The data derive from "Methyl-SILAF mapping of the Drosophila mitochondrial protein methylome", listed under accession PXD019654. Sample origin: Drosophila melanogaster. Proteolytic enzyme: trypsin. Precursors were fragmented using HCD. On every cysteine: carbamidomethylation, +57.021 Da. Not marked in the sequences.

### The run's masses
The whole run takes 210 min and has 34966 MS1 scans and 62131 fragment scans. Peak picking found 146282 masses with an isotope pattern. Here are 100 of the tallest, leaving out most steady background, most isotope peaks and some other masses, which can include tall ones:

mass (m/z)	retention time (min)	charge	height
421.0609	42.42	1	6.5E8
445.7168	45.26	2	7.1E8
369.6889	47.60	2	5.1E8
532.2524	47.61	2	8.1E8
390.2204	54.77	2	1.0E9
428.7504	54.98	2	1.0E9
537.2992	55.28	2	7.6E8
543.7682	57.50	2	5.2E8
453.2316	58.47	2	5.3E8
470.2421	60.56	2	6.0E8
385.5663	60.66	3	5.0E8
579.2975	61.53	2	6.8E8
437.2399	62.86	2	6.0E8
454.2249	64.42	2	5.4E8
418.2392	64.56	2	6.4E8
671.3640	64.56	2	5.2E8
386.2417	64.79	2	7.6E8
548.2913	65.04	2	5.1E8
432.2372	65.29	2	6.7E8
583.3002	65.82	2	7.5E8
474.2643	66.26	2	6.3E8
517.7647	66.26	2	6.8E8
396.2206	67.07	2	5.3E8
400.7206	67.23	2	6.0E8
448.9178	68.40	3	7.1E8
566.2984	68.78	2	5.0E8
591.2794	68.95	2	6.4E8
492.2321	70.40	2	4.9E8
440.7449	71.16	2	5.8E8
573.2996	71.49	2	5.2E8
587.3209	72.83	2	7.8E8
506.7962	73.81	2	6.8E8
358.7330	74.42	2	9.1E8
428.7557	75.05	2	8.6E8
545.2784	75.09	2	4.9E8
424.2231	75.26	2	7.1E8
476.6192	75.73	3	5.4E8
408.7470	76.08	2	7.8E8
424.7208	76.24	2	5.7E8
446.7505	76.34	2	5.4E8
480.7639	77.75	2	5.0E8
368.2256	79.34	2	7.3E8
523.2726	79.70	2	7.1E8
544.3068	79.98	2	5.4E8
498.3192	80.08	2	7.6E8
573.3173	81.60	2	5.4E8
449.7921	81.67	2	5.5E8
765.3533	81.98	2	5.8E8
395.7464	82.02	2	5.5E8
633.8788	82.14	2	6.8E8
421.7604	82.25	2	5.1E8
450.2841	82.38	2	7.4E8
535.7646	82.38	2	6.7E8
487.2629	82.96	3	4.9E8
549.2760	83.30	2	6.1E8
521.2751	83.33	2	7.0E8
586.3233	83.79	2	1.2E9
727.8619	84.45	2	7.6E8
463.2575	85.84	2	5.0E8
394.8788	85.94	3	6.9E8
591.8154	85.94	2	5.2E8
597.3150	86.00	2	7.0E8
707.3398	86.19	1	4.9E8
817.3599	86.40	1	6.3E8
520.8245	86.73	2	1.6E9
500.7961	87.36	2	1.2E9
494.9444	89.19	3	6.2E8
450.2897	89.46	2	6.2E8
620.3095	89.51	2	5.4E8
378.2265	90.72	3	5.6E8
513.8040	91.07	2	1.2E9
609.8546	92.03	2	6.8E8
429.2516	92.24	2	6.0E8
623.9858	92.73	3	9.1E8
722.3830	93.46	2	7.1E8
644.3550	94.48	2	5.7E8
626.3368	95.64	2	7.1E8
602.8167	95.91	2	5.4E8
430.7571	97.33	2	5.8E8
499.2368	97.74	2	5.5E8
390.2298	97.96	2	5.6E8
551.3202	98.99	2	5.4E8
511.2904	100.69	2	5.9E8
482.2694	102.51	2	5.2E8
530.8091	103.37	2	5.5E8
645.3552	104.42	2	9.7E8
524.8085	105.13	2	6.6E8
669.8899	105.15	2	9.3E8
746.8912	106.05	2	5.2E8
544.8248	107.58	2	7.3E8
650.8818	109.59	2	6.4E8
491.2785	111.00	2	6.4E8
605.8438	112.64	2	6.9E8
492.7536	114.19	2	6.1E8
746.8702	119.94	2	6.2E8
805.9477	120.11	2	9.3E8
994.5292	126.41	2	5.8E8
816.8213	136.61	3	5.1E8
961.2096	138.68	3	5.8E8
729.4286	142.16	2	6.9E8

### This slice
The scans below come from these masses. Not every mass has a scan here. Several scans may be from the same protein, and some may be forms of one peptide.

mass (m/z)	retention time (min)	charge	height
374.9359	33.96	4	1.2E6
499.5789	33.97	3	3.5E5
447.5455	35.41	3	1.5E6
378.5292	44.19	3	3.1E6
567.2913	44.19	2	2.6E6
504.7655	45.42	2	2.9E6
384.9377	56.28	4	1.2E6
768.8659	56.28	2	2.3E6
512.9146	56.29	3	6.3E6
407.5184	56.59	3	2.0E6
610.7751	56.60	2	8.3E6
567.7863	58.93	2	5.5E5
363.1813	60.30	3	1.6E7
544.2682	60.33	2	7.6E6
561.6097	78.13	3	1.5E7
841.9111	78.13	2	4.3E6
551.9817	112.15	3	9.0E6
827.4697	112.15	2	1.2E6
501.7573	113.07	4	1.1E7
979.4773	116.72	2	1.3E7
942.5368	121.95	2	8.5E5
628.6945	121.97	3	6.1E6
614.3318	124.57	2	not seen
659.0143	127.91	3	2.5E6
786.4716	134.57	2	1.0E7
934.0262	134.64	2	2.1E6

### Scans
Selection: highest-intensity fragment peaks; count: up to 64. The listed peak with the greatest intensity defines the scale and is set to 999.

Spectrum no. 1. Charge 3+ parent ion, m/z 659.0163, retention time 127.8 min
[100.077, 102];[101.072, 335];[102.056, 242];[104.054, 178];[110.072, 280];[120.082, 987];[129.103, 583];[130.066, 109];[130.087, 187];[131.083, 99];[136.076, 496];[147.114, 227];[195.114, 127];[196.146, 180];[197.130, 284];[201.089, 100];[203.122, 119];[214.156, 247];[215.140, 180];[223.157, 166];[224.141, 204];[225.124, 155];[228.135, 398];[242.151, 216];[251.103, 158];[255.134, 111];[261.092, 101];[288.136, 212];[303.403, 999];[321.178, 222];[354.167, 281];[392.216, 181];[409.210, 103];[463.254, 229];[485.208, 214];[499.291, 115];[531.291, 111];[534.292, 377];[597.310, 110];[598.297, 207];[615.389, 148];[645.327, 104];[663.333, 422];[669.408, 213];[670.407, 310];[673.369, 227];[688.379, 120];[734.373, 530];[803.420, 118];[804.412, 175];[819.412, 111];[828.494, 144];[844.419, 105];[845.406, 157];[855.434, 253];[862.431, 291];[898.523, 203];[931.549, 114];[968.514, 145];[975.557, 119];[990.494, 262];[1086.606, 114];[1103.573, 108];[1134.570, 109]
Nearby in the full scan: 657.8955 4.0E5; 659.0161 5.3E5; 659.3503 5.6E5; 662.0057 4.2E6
Sequence: QLEMLKELQQAEAAASSK 99%
Source protein: Small ribosomal subunit protein uS15m (bonsai, Q8WTC1)
Ions assigned:
101.07  a(1)
102.06  Imm-E
104.05  Imm-M
129.10  y(1)-H2O
130.09  y(1)-NH3
147.11  y(1)
201.09  internal AE
214.16  a(2)
224.14  b(2)-H2O
225.12  b(2)-NH3
242.15  b(2)
261.09  internal EM
321.18  y(3)
354.17  b(3)-NH3
392.22  y(4)
463.25  y(5)
485.21  b(4)-NH3
499.29  internal KELQ
534.29  y(6)
597.31  b(5)-H2O
598.30  b(5)-NH3
645.33  y(7)-H2O
663.33  y(7)
734.37  y(8)
819.41  b(15)-NH3++
844.42  y(9)-H2O
845.41  y(9)-NH3
855.43  b(7)-NH3
862.43  y(9)
968.51  b(8)-NH3
990.49  y(10)
1103.57  y(11)

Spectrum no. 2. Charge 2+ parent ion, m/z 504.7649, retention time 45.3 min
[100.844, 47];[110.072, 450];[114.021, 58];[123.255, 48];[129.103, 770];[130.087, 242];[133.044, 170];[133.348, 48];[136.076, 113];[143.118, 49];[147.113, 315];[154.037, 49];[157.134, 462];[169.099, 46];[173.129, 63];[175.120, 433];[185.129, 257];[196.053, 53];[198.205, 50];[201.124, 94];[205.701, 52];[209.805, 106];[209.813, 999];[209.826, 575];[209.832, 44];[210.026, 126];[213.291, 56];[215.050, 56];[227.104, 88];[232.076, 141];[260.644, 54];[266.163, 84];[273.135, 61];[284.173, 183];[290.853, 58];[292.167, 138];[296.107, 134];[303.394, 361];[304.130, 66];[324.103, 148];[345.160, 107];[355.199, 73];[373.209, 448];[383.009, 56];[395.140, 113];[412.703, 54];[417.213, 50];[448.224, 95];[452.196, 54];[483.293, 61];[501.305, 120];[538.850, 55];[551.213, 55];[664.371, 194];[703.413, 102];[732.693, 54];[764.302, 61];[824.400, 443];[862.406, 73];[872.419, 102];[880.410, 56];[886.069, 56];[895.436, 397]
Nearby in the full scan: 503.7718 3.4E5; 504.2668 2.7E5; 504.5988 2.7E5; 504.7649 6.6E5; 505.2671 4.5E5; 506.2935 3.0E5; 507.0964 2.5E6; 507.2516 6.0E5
Sequence: IACYKPEK 99%
Source protein: Small ribosomal subunit protein uS15m (bonsai, Q8WTC1)
Ions assigned:
129.10  y(1)-H2O
130.09  y(1)-NH3
133.04  Imm-C(cam)
136.08  Imm-Y
147.11  y(1)
157.13  a(2)
185.13  b(2)
345.16  b(3)
355.20  y(3)-H2O
373.21  y(3)
395.14  internal ACY
412.70  y(6)++
448.22  y(7)++
452.20  internal CYK
483.29  y(4)-H2O
501.31  y(4)
664.37  y(5)
824.40  y(6)
895.44  y(7)

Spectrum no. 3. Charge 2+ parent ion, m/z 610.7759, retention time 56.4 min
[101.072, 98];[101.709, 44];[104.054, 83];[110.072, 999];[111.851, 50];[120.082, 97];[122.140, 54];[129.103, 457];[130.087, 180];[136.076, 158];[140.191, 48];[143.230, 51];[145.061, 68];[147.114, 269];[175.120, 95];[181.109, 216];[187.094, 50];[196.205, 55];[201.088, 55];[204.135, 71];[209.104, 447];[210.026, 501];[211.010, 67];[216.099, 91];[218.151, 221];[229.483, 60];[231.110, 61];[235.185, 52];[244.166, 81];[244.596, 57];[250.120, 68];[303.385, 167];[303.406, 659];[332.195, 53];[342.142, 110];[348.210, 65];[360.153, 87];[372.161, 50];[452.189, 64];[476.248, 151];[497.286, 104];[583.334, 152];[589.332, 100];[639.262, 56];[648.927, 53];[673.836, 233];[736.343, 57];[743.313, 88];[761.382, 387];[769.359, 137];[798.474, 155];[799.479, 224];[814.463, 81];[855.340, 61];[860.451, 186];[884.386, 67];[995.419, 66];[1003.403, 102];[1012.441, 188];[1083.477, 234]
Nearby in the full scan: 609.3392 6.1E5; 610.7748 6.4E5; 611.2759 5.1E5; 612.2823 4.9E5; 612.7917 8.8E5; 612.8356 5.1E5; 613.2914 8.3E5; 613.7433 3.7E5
Sequence: HAQDFGSMEAK 99%
Source protein: Small ribosomal subunit protein uS15m (bonsai, Q8WTC1)
Ions assigned:
101.07  Imm-Q
104.05  Imm-M
110.07  Imm-H
120.08  Imm-F
129.10  y(1)-H2O
130.09  y(1)-NH3
147.11  y(1)
181.11  a(2)
209.10  b(2)
218.15  y(2)
372.16  b(7)++
452.19  b(4)
743.31  b(7)
769.36  y(7)
884.39  y(8)
995.42  y(9)-NH3
1003.40  b(9)
1012.44  y(9)
1083.48  y(10)

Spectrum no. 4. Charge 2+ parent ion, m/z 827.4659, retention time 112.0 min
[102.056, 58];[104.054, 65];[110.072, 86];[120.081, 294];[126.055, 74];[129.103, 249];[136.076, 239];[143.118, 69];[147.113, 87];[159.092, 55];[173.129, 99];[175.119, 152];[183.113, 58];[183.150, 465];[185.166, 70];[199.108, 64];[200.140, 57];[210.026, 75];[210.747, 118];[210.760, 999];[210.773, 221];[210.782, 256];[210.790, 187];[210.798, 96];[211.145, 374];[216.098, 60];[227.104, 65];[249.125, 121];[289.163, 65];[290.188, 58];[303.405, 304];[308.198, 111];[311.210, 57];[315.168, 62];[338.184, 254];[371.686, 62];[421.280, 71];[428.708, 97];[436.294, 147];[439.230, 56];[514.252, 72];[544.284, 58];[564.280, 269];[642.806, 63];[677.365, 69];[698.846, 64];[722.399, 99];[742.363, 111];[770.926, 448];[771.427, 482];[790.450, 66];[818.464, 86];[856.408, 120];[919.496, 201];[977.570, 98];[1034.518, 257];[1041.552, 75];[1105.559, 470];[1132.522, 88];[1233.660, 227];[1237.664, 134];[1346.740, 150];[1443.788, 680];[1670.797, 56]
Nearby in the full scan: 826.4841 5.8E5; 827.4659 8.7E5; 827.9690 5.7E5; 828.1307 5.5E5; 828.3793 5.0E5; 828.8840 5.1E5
Sequence: LPPLKADELLPEYR 99%
Source protein: Small ribosomal subunit protein uS15m (bonsai, Q8WTC1)
Ions assigned:
102.06  Imm-E
136.08  Imm-Y
175.12  y(1)
183.15  a(2)
199.11  internal PE-CO
200.14  internal KA
211.15  b(2)
227.10  internal PE
290.19  b(3)-H2O
308.20  b(3)
315.17  internal KAD
338.18  y(2)
421.28  b(4)
436.29  internal PPLK
564.28  y(4)
677.37  y(5)
722.40  y(12)++
770.93  y(13)++
771.43  y(13)++ iso1
790.45  y(6)
818.46  parent-H2O++
919.50  y(7)
977.57  b(9)
1034.52  y(8)
1105.56  y(9)
1233.66  y(10)
1346.74  y(11)
1443.79  y(12)

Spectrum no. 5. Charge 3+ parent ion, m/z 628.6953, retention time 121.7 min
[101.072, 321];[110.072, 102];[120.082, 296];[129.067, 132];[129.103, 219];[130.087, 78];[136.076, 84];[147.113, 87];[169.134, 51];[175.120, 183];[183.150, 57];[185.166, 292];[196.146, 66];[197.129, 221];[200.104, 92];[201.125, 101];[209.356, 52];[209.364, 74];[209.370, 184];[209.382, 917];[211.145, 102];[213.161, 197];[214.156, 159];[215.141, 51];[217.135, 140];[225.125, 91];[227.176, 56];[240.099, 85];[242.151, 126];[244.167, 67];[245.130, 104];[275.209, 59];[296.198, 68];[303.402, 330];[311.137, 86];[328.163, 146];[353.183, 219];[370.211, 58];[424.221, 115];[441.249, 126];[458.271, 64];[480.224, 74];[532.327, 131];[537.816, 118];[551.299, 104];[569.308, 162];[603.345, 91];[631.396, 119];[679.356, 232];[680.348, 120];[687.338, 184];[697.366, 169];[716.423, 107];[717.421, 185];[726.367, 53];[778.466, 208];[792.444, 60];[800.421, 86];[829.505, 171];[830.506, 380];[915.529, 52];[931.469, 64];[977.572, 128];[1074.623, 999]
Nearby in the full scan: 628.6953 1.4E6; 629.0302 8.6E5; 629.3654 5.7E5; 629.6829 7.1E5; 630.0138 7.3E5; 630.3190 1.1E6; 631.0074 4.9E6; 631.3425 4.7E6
Sequence: QLQAQQIPFLEEAIKK 99%
Source protein: Small ribosomal subunit protein uS15m (bonsai, Q8WTC1)
Ions assigned:
101.07  a(1)
120.08  Imm-F
129.10  y(1)-H2O
130.09  y(1)-NH3
147.11  y(1)
183.15  internal IP-CO
200.10  internal QA
211.15  internal IP
214.16  a(2)
217.14  internal PF-CO
225.13  b(2)-NH3
242.15  b(2)
245.13  internal PF
275.21  y(2)
328.16  internal QAQ
353.18  b(3)-NH3
370.21  b(3)
424.22  b(4)-NH3
441.25  b(4)
537.82  y(9)++
551.30  b(5)-H2O
569.31  b(5)
679.36  b(6)-H2O
687.34  internal PFLEEA
697.37  b(6)
717.42  y(6)
792.44  b(7)-H2O
830.51  y(7)
977.57  y(8)
1074.62  y(9)

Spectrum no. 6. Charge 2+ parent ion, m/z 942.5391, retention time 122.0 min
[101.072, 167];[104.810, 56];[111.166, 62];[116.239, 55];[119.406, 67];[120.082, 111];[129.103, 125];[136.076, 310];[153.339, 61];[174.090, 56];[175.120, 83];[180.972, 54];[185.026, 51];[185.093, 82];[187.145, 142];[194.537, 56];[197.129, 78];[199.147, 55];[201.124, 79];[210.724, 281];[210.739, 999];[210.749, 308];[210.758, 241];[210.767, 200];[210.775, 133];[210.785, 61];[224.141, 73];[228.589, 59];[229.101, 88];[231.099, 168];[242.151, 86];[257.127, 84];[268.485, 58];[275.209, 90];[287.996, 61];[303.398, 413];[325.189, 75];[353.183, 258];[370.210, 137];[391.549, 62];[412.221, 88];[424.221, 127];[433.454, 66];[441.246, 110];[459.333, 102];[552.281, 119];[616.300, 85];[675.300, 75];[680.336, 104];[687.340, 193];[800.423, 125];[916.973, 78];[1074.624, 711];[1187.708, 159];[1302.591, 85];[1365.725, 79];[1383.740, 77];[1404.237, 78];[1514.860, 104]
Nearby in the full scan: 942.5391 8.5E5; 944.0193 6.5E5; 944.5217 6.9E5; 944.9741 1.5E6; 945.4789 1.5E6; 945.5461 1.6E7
The same neutral mass as scan 5, in a different charge state and at about the same time. The peaks in common include scan 5's b(2), b(3), b(4), y(2) and y(9).
Sequence: QLQAQQIPFLEEAIKK 90%
Source protein: Small ribosomal subunit protein uS15m (bonsai, Q8WTC1)
Ions assigned:
101.07  a(1)
120.08  Imm-F
129.10  y(1)-H2O
224.14  b(2)-H2O
242.15  b(2)
275.21  y(2)
353.18  b(3)-NH3
370.21  b(3)
424.22  b(4)-NH3
441.25  b(4)
459.33  y(4)
552.28  b(5)-NH3
616.30  internal PFLEE
680.34  b(6)-NH3
687.34  internal PFLEEA
1074.62  y(9)
1187.71  y(10)
1514.86  y(13)

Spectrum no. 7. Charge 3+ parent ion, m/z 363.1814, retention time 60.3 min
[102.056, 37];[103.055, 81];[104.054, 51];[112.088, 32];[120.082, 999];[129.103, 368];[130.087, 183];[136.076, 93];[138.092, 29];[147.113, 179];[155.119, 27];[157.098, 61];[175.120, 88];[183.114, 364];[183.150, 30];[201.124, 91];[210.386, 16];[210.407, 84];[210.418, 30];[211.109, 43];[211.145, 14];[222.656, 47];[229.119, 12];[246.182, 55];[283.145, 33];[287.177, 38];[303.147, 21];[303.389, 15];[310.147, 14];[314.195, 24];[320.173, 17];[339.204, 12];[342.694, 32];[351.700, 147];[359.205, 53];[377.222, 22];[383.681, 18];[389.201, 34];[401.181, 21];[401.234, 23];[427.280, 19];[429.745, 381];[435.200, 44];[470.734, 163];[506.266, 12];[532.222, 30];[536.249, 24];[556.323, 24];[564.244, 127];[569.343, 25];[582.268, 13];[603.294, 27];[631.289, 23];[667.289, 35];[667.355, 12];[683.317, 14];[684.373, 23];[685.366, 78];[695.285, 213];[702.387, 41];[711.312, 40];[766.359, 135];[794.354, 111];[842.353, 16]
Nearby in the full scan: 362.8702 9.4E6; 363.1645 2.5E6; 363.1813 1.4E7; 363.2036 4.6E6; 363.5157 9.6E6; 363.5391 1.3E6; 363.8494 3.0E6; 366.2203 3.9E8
Sequence: FYRDEMVK 99%
Source protein: Small ribosomal subunit protein uS15m (bonsai, Q8WTC1)
Ions assigned:
102.06  Imm-E
104.05  Imm-M
112.09  Imm-R-NH3
120.08  Imm-F
129.10  y(1)-H2O
130.09  y(1)-NH3
136.08  Imm-Y
147.11  y(1)
246.18  y(2)
283.15  a(2)
377.22  y(3)
389.20  y(6)++
401.18  internal RDE
435.20  internal YRD
470.73  y(7)++
506.27  y(4)
532.22  internal RDEM
564.24  internal YRDE
582.27  b(4)
683.32  a(5)
711.31  b(5)
842.35  b(6)

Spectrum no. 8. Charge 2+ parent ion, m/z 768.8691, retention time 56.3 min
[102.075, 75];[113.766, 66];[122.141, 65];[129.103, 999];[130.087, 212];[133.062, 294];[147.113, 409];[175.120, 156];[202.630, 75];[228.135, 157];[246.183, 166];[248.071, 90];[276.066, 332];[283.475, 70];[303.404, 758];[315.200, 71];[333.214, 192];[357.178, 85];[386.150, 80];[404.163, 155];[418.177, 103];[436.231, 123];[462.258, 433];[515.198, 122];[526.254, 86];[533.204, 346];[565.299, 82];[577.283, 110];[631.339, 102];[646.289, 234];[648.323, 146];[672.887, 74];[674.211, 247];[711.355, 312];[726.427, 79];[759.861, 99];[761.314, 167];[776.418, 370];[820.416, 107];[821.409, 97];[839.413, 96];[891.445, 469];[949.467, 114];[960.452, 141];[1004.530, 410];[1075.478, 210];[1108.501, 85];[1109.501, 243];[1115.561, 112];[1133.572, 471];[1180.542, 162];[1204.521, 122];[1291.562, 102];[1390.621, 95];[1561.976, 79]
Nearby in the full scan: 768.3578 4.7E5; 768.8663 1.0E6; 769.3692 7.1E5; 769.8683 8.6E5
Sequence: DCKELDKADESVK 99%
Source protein: Small ribosomal subunit protein uS15m (bonsai, Q8WTC1)
Ions assigned:
129.10  y(1)-H2O
130.09  y(1)-NH3
147.11  y(1)
246.18  y(2)
248.07  a(2)
276.07  b(2)
315.20  y(3)-H2O
333.21  y(3)
386.15  b(3)-H2O
404.16  b(3)
418.18  internal CKE
462.26  y(4)
515.20  b(4)-H2O
533.20  b(4)
577.28  y(5)
631.34  y(11)++
646.29  b(5)
648.32  y(6)
711.36  y(12)++
759.86  parent-H2O++
761.31  b(6)
776.42  y(7)
891.45  y(8)
960.45  b(8)
1004.53  y(9)
1075.48  b(9)
1115.56  y(10)-H2O
1133.57  y(10)
1204.52  b(10)
1291.56  b(11)
1390.62  b(12)

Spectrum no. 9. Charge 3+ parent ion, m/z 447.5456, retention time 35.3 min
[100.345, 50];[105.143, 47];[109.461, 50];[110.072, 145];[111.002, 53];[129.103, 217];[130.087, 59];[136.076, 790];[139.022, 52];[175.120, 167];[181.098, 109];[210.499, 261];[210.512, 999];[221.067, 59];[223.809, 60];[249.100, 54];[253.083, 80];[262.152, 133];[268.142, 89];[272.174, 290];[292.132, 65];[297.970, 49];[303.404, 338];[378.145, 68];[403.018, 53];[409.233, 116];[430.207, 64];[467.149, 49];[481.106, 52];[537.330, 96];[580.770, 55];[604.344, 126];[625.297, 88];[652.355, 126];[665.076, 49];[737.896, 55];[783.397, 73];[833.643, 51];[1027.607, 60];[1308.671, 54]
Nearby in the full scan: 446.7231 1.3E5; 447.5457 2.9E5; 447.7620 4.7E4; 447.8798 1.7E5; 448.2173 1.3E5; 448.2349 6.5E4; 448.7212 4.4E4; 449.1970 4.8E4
Sequence: YQEHMDKHPR 99%
Source protein: Small ribosomal subunit protein uS15m (bonsai, Q8WTC1)
Ions assigned:
110.07  Imm-H
136.08  Imm-Y
175.12  y(1)
272.17  y(2)
292.13  b(2)
409.23  y(3)
537.33  y(4)
580.77  y(9)-NH3++
652.36  y(5)
783.40  y(6)

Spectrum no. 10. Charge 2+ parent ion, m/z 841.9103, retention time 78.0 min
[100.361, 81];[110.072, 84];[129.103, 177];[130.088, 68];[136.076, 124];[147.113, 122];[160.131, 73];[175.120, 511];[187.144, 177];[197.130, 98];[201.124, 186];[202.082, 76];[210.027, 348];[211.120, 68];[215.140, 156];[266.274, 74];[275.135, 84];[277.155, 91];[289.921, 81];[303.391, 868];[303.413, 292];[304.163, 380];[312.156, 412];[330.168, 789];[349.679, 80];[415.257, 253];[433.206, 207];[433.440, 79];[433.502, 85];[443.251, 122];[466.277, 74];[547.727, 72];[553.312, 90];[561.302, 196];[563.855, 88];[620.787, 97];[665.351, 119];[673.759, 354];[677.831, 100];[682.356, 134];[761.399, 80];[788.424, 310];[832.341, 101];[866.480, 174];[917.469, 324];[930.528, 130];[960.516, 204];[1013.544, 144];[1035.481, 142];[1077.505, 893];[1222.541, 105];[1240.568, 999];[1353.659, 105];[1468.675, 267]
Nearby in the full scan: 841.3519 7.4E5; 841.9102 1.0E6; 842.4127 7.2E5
Sequence: LTDIYCENLKEER 99%
Source protein: Small ribosomal subunit protein uS15m (bonsai, Q8WTC1)
Ions assigned:
136.08  Imm-Y
175.12  y(1)
187.14  a(2)
197.13  b(2)-H2O
215.14  b(2)
277.16  internal IY
304.16  y(2)
312.16  b(3)-H2O
330.17  b(3)
415.26  a(4)
433.21  y(3)
443.25  b(4)
561.30  y(4)
620.79  y(9)++
788.42  y(6)
917.47  y(7)
1077.51  y(8)
1240.57  y(9)
1353.66  y(10)
1468.68  y(11)

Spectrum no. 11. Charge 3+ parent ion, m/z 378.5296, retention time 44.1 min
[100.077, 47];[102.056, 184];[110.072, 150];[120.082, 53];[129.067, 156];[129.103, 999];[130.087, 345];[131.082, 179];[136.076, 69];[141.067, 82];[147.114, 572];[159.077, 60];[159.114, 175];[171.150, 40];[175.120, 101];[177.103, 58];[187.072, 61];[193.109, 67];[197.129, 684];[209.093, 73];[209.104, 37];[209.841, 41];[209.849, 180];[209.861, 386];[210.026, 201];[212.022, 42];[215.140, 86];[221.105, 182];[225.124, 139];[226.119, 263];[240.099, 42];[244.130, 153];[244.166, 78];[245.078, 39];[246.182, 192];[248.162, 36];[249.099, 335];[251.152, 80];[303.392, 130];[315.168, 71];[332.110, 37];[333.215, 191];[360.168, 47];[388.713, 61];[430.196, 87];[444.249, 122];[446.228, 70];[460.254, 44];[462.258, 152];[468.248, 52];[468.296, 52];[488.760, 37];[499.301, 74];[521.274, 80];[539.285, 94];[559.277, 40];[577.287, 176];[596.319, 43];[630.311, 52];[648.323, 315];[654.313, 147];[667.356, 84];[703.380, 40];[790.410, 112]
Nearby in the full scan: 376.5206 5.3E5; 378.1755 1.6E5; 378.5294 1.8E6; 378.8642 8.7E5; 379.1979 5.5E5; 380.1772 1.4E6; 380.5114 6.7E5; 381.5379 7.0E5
Relative to scan 8, this peptide measures about 403.16 Da lighter. The peaks in common include scan 8's y(1), y(2), y(3), y(4), y(5) and y(6).
Sequence: ELDKADESVK 99%
Source protein: Small ribosomal subunit protein uS15m (bonsai, Q8WTC1)
Ions assigned:
102.06  a(1)
129.10  y(1)-H2O
130.09  y(1)-NH3
147.11  y(1)
215.14  a(2)
225.12  b(2)-H2O
246.18  y(2)
315.17  internal DKA
332.11  internal DES
333.22  y(3)
388.71  y(7)++
430.20  internal DKAD
444.25  y(4)-H2O
446.23  y(8)++
462.26  y(4)
468.25  b(4)-H2O
539.29  b(5)-H2O
559.28  y(5)-H2O
577.29  y(5)
630.31  y(6)-H2O
648.32  y(6)
654.31  b(6)-H2O

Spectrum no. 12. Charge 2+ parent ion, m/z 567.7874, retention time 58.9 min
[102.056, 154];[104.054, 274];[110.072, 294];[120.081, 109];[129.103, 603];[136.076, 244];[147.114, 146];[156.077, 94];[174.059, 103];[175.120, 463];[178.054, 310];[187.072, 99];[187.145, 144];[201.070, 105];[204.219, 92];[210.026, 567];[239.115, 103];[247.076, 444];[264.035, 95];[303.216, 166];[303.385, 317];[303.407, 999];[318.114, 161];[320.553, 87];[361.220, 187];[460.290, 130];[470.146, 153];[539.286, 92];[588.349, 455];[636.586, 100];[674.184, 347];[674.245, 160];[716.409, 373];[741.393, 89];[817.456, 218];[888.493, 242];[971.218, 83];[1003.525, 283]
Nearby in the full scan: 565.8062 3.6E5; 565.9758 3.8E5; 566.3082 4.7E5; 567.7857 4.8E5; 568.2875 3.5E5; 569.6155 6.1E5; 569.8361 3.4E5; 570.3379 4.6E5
Sequence: MDATQQVSVR 99%
Source protein: TEP1-F (Tep4, M9PDR0)
Ions assigned:
104.05  Imm-M
175.12  y(1)
247.08  b(2)
318.11  b(3)
361.22  y(3)
460.29  y(4)
588.35  y(5)
716.41  y(6)
817.46  y(7)
888.49  y(8)
1003.53  y(9)

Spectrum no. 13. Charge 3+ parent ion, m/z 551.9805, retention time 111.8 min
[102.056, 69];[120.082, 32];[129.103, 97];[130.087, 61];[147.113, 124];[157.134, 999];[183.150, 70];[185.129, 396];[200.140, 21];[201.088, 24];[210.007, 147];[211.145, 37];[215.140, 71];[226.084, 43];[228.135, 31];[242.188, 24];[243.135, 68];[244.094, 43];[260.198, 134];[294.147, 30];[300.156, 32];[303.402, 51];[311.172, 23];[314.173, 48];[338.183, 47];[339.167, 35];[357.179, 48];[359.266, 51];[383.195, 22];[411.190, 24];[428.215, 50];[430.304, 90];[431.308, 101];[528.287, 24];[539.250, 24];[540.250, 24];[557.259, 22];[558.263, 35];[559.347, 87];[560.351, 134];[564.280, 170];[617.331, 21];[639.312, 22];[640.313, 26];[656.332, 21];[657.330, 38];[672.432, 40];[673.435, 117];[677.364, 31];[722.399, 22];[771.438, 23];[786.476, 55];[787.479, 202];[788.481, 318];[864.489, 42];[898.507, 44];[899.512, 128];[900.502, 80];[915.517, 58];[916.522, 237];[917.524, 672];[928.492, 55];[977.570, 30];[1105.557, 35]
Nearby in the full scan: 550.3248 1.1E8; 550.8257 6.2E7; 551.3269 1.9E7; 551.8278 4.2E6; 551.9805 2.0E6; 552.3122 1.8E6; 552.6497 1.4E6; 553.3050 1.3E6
The same neutral mass as scan 4, at another charge and at about the same time. The peaks in common include that scan's b(2), b(9), y(2), y(4), y(5), y(9) and y(12)++.
Sequence: LPPLKADELLPEYR 90%
Source protein: Small ribosomal subunit protein uS15m (bonsai, Q8WTC1)
Ions assigned:
102.06  Imm-E
183.15  a(2)
211.15  b(2)
338.18  y(2)
564.28  y(4)
617.33  y(10)++
677.36  y(5)
722.40  y(12)++
864.49  b(8)
977.57  b(9)
1105.56  y(9)

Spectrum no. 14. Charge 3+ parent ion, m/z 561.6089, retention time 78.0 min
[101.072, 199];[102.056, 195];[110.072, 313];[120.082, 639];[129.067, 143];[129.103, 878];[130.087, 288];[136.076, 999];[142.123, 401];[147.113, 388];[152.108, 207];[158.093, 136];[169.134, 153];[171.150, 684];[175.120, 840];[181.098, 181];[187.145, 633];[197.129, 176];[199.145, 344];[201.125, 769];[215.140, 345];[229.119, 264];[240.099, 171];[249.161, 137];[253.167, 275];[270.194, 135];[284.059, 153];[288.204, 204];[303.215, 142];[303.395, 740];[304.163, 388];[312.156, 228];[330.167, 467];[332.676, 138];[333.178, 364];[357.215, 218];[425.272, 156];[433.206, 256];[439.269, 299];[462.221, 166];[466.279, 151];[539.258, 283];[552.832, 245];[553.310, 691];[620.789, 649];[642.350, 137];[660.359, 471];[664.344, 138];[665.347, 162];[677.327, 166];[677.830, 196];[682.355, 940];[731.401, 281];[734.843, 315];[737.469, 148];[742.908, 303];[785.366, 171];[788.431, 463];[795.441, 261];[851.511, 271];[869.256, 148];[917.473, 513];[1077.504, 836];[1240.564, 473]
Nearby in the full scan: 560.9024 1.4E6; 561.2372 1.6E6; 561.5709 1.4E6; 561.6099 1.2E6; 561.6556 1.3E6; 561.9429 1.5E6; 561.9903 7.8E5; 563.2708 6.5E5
The same neutral mass as scan 10, in a different charge state and at about the same time. Shared peaks include scan 10's y(1), y(2), y(3), y(6), y(7), y(8), y(9) and y(9)++.
Sequence: LTDIYCENLKEER 99%
Source protein: Small ribosomal subunit protein uS15m (bonsai, Q8WTC1)
Ions assigned:
102.06  Imm-E
136.08  Imm-Y
158.09  y(1)-NH3
175.12  y(1)
187.15  a(2)
197.13  b(2)-H2O
215.14  b(2)
304.16  y(2)
312.16  b(3)-H2O
330.17  b(3)
433.21  y(3)
539.26  y(8)++
620.79  y(9)++
677.33  y(10)++
677.83  y(10)++ iso1
734.84  y(11)++
785.37  y(12)++
788.43  y(6)
917.47  y(7)
1077.50  y(8)
1240.56  y(9)

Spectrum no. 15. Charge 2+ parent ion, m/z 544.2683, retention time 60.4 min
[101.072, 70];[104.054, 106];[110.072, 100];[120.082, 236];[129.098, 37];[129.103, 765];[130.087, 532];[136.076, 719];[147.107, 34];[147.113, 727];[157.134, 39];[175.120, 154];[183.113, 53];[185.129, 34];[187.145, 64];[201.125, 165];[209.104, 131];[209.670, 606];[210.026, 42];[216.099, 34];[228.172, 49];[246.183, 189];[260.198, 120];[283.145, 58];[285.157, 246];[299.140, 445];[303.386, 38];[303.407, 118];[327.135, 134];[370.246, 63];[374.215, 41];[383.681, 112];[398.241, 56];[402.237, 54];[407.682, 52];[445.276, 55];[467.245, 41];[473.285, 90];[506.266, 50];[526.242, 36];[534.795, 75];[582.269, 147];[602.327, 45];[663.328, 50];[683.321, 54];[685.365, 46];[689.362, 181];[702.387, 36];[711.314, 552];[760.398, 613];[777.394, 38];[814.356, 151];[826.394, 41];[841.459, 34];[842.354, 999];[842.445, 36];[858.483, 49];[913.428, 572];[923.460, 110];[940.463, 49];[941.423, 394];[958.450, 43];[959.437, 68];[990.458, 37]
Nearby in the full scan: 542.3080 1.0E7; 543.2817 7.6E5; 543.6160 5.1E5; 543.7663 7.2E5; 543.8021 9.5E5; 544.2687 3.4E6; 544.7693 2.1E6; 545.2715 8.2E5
The same neutral mass as scan 7, at another charge and at about the same time. Recurring here: that scan's b(4), b(5), b(6), y(1), y(2) and y(4).
Sequence: FYRDEMVK 99%
Source protein: Small ribosomal subunit protein uS15m (bonsai, Q8WTC1)
Ions assigned:
104.05  Imm-M
120.08  Imm-F
129.10  y(1)-H2O
130.09  y(1)-NH3
136.08  Imm-Y
147.11  y(1)
228.17  y(2)-H2O
246.18  y(2)
283.15  a(2)
467.25  b(3)
506.27  y(4)
582.27  b(4)
683.32  a(5)
711.31  b(5)
777.39  y(6)
814.36  a(6)
842.35  b(6)
913.43  a(7)
940.46  y(7)
941.42  b(7)

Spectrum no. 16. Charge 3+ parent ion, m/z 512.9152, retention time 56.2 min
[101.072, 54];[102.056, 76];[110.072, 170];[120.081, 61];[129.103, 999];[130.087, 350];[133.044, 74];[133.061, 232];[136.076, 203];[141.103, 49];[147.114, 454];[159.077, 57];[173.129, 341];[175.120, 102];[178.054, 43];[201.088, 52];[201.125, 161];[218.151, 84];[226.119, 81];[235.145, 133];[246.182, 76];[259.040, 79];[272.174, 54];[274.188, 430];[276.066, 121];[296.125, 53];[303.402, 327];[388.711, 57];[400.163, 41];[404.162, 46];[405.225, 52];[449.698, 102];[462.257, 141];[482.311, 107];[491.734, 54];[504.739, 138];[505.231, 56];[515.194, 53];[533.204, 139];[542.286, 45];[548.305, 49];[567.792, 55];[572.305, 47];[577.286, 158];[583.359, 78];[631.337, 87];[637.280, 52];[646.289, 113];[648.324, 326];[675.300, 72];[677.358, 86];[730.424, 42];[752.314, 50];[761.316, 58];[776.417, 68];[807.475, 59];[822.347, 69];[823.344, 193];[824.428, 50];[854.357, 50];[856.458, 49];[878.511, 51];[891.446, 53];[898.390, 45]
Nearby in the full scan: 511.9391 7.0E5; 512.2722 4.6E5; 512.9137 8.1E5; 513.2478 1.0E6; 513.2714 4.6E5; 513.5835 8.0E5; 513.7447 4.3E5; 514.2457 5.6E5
The same neutral mass as scan 8, in a different charge state and at about the same time. The peaks in common include scan 8's y(1), y(2), y(4), y(5), y(6), y(7), y(8) and y(11)++.
Sequence: DCKELDKADESVK 99%
Source protein: Small ribosomal subunit protein uS15m (bonsai, Q8WTC1)
Ions assigned:
102.06  Imm-E
129.10  y(1)-H2O
130.09  y(1)-NH3
133.04  Imm-C(cam)
147.11  y(1)
246.18  y(2)
276.07  b(2)
388.71  y(7)++
404.16  b(3)
462.26  y(4)
515.19  b(4)-H2O
533.20  b(4)
577.29  y(5)
631.34  y(11)++
637.28  b(11)-H2O++
646.29  b(5)
648.32  y(6)
761.32  b(6)
776.42  y(7)
891.45  y(8)

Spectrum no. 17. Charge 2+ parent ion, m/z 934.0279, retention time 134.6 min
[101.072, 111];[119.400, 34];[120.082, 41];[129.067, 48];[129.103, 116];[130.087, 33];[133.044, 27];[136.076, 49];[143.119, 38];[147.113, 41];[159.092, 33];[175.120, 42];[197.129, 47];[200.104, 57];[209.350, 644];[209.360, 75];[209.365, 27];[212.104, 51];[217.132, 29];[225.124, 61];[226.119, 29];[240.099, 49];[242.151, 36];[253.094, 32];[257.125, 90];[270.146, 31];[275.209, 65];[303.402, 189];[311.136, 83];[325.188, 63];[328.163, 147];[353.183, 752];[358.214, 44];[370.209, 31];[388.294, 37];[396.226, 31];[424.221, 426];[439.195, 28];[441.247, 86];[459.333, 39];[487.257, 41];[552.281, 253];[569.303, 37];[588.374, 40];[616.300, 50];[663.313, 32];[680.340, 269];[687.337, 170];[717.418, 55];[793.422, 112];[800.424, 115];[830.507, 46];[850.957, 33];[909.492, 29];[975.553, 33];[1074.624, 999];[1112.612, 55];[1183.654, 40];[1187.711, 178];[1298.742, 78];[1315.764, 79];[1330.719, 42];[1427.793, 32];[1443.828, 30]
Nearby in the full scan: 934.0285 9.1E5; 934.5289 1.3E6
Against scan 6, this peptide measures about 17.02 Da lighter. The peaks in common include that scan's y(2), y(4), y(9) and y(10). Shifted by that mass: scan 6's b(2) to 225.12, b(3) to 353.18, b(4) to 424.22.
Sequence: [Gln->pyro-Glu]-QLQAQQIPFLEEAIKK 99%
Source protein: Small ribosomal subunit protein uS15m (bonsai, Q8WTC1)
Ions assigned:
101.07  Imm-Q
120.08  Imm-F
129.10  y(1)-H2O
130.09  y(1)-NH3
147.11  y(1)
197.13  a(2)
200.10  internal QA
225.12  b(2)
242.15  internal LQ
257.13  internal QQ
275.21  y(2)
325.19  a(3)
328.16  internal QAQ
353.18  b(3)
358.21  internal IPF
370.21  internal QQI
388.29  y(3)
396.23  a(4)
424.22  b(4)
441.25  internal LQAQ
459.33  y(4)
487.26  internal PFLE
552.28  b(5)
588.37  y(5)
616.30  internal PFLEE
663.31  b(6)-NH3
680.34  b(6)
687.34  internal PFLEEA
717.42  y(6)
793.42  b(7)
830.51  y(7)
1074.62  y(9)
1187.71  y(10)
1298.74  y(11)-NH3
1315.76  y(11)
1443.83  y(12)

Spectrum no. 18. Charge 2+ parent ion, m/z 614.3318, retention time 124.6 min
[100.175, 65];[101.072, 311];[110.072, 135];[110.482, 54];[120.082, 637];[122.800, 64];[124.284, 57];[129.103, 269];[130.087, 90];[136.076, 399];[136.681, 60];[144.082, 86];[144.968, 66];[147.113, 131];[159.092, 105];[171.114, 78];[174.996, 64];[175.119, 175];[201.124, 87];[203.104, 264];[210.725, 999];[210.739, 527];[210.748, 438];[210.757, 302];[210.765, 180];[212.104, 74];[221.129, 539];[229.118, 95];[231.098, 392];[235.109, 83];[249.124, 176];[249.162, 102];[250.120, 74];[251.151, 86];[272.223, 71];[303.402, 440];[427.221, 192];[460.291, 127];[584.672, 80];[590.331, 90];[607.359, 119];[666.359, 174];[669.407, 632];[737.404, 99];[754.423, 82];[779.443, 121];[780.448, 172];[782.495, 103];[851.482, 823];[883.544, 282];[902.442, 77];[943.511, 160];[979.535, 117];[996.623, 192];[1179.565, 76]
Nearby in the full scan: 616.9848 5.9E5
Sequence: TFQPFFVSVR 99%
Source protein: TEP1-F (Tep4, M9PDR0)
Ions assigned:
101.07  Imm-Q
120.08  Imm-F
175.12  y(1)
221.13  a(2)
249.12  b(2)
460.29  y(4)
590.33  y(5)-NH3
607.36  y(5)
737.40  y(6)-NH3
754.42  y(6)
851.48  y(7)
979.54  y(8)

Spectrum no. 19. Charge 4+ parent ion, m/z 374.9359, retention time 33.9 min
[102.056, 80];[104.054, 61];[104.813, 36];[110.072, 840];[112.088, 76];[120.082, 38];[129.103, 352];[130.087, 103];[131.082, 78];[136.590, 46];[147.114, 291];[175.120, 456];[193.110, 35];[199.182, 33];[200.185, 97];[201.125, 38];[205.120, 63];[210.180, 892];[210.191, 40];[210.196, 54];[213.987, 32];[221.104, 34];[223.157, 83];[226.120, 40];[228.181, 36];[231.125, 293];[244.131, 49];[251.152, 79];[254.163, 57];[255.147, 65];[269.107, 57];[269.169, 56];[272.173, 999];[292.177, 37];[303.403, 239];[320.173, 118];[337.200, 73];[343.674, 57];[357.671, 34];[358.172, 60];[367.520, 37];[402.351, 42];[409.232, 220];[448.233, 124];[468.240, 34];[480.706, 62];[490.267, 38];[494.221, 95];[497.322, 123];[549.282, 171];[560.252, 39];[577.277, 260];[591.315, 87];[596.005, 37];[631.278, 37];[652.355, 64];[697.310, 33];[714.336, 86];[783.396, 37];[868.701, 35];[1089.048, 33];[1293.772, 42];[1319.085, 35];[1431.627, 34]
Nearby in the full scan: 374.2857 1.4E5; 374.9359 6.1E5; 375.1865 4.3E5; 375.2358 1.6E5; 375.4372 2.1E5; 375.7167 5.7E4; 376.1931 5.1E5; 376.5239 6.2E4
Relative to scan 9, this peptide measures about 156.10 Da heavier. Recurring here: that scan's y(1), y(2), y(3), y(5) and y(6). Shifted by that mass: scan 9's b(2) to 448.23 (b(3) here).
Sequence: RYQEHMDKHPR 99%
Source protein: Small ribosomal subunit protein uS15m (bonsai, Q8WTC1)
Ions assigned:
102.06  Imm-E
104.05  Imm-M
110.07  Imm-H
112.09  Imm-R-NH3
136.59  y(2)++
175.12  y(1)
205.12  y(3)++
244.13  internal DK
254.16  y(2)-H2O
255.15  y(2)-NH3
269.11  internal HM
269.17  y(4)++
272.17  y(2)
292.18  a(2)
320.17  b(2)
357.67  b(5)++
409.23  y(3)
448.23  b(3)
480.71  b(7)++
549.28  a(4)
560.25  b(4)-NH3
577.28  b(4)
652.36  y(5)
697.31  b(5)-NH3
714.34  b(5)
783.40  y(6)

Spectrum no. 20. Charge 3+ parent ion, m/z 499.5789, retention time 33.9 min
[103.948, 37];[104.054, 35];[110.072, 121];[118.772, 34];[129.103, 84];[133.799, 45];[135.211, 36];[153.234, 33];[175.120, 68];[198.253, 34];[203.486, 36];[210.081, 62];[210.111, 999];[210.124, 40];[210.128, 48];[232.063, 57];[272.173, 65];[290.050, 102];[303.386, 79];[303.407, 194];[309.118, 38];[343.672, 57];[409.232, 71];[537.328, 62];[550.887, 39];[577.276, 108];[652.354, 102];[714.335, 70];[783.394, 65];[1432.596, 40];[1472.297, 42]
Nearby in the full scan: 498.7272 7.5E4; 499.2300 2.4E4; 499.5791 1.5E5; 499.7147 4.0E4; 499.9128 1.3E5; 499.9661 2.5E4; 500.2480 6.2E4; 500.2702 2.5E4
Same neutral mass as scan 19, at another charge and at about the same time. Shared peaks include scan 19's b(4), b(5), y(1), y(2), y(3), y(5) and y(6).
Sequence: RYQEHMDKHPR 99%
Source protein: Small ribosomal subunit protein uS15m (bonsai, Q8WTC1)
Ions assigned:
104.05  Imm-M
110.07  Imm-H
175.12  y(1)
272.17  y(2)
409.23  y(3)
537.33  y(4)
577.28  b(4)
652.35  y(5)
714.34  b(5)
783.39  y(6)

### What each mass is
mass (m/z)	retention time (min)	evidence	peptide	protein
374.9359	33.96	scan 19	RYQEHMDKHPR	bonsai
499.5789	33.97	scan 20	RYQEHMDKHPR	bonsai
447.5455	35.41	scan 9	YQEHMDKHPR	bonsai
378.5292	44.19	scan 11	ELDKADESVK	bonsai
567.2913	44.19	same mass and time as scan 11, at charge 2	ELDKADESVK	bonsai
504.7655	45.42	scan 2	IACYKPEK	bonsai
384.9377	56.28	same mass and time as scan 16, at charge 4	DCKELDKADESVK	bonsai
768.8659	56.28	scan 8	DCKELDKADESVK	bonsai
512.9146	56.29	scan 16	DCKELDKADESVK	bonsai
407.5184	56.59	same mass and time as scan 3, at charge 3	HAQDFGSMEAK	bonsai
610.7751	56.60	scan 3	HAQDFGSMEAK	bonsai
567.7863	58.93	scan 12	MDATQQVSVR	Tep4
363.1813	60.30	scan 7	FYRDEMVK	bonsai
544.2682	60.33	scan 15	FYRDEMVK	bonsai
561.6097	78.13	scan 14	LTDIYCENLKEER	bonsai
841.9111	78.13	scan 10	LTDIYCENLKEER	bonsai
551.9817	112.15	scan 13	LPPLKADELLPEYR	bonsai
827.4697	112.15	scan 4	LPPLKADELLPEYR	bonsai
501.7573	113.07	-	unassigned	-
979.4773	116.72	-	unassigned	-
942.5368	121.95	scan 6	QLQAQQIPFLEEAIKK	bonsai
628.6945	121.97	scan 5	QLQAQQIPFLEEAIKK	bonsai
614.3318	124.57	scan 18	TFQPFFVSVR	Tep4
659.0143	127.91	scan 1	QLEMLKELQQAEAAASSK	bonsai
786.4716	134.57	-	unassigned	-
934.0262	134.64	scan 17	[Gln->pyro-Glu]-QLQAQQIPFLEEAIKK	bonsai

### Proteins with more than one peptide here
- Scans 1, 2, 3, 4, 5, 6, 7, 8, 9, 10, 11, 13, 14, 15, 16, 17, 19 and 20: 11 peptides of Small ribosomal subunit protein uS15m (bonsai, Q8WTC1). These scans cover residues 35-42, 49-75, 91-98, 103-113, 123-133, 193-205, 212-227 and 255-272 of its 280 residues.
- Scans 12 and 18: 2 peptides of TEP1-F (Tep4, M9PDR0). These scans cover residues 252-261 and 819-828 of its 1498 residues.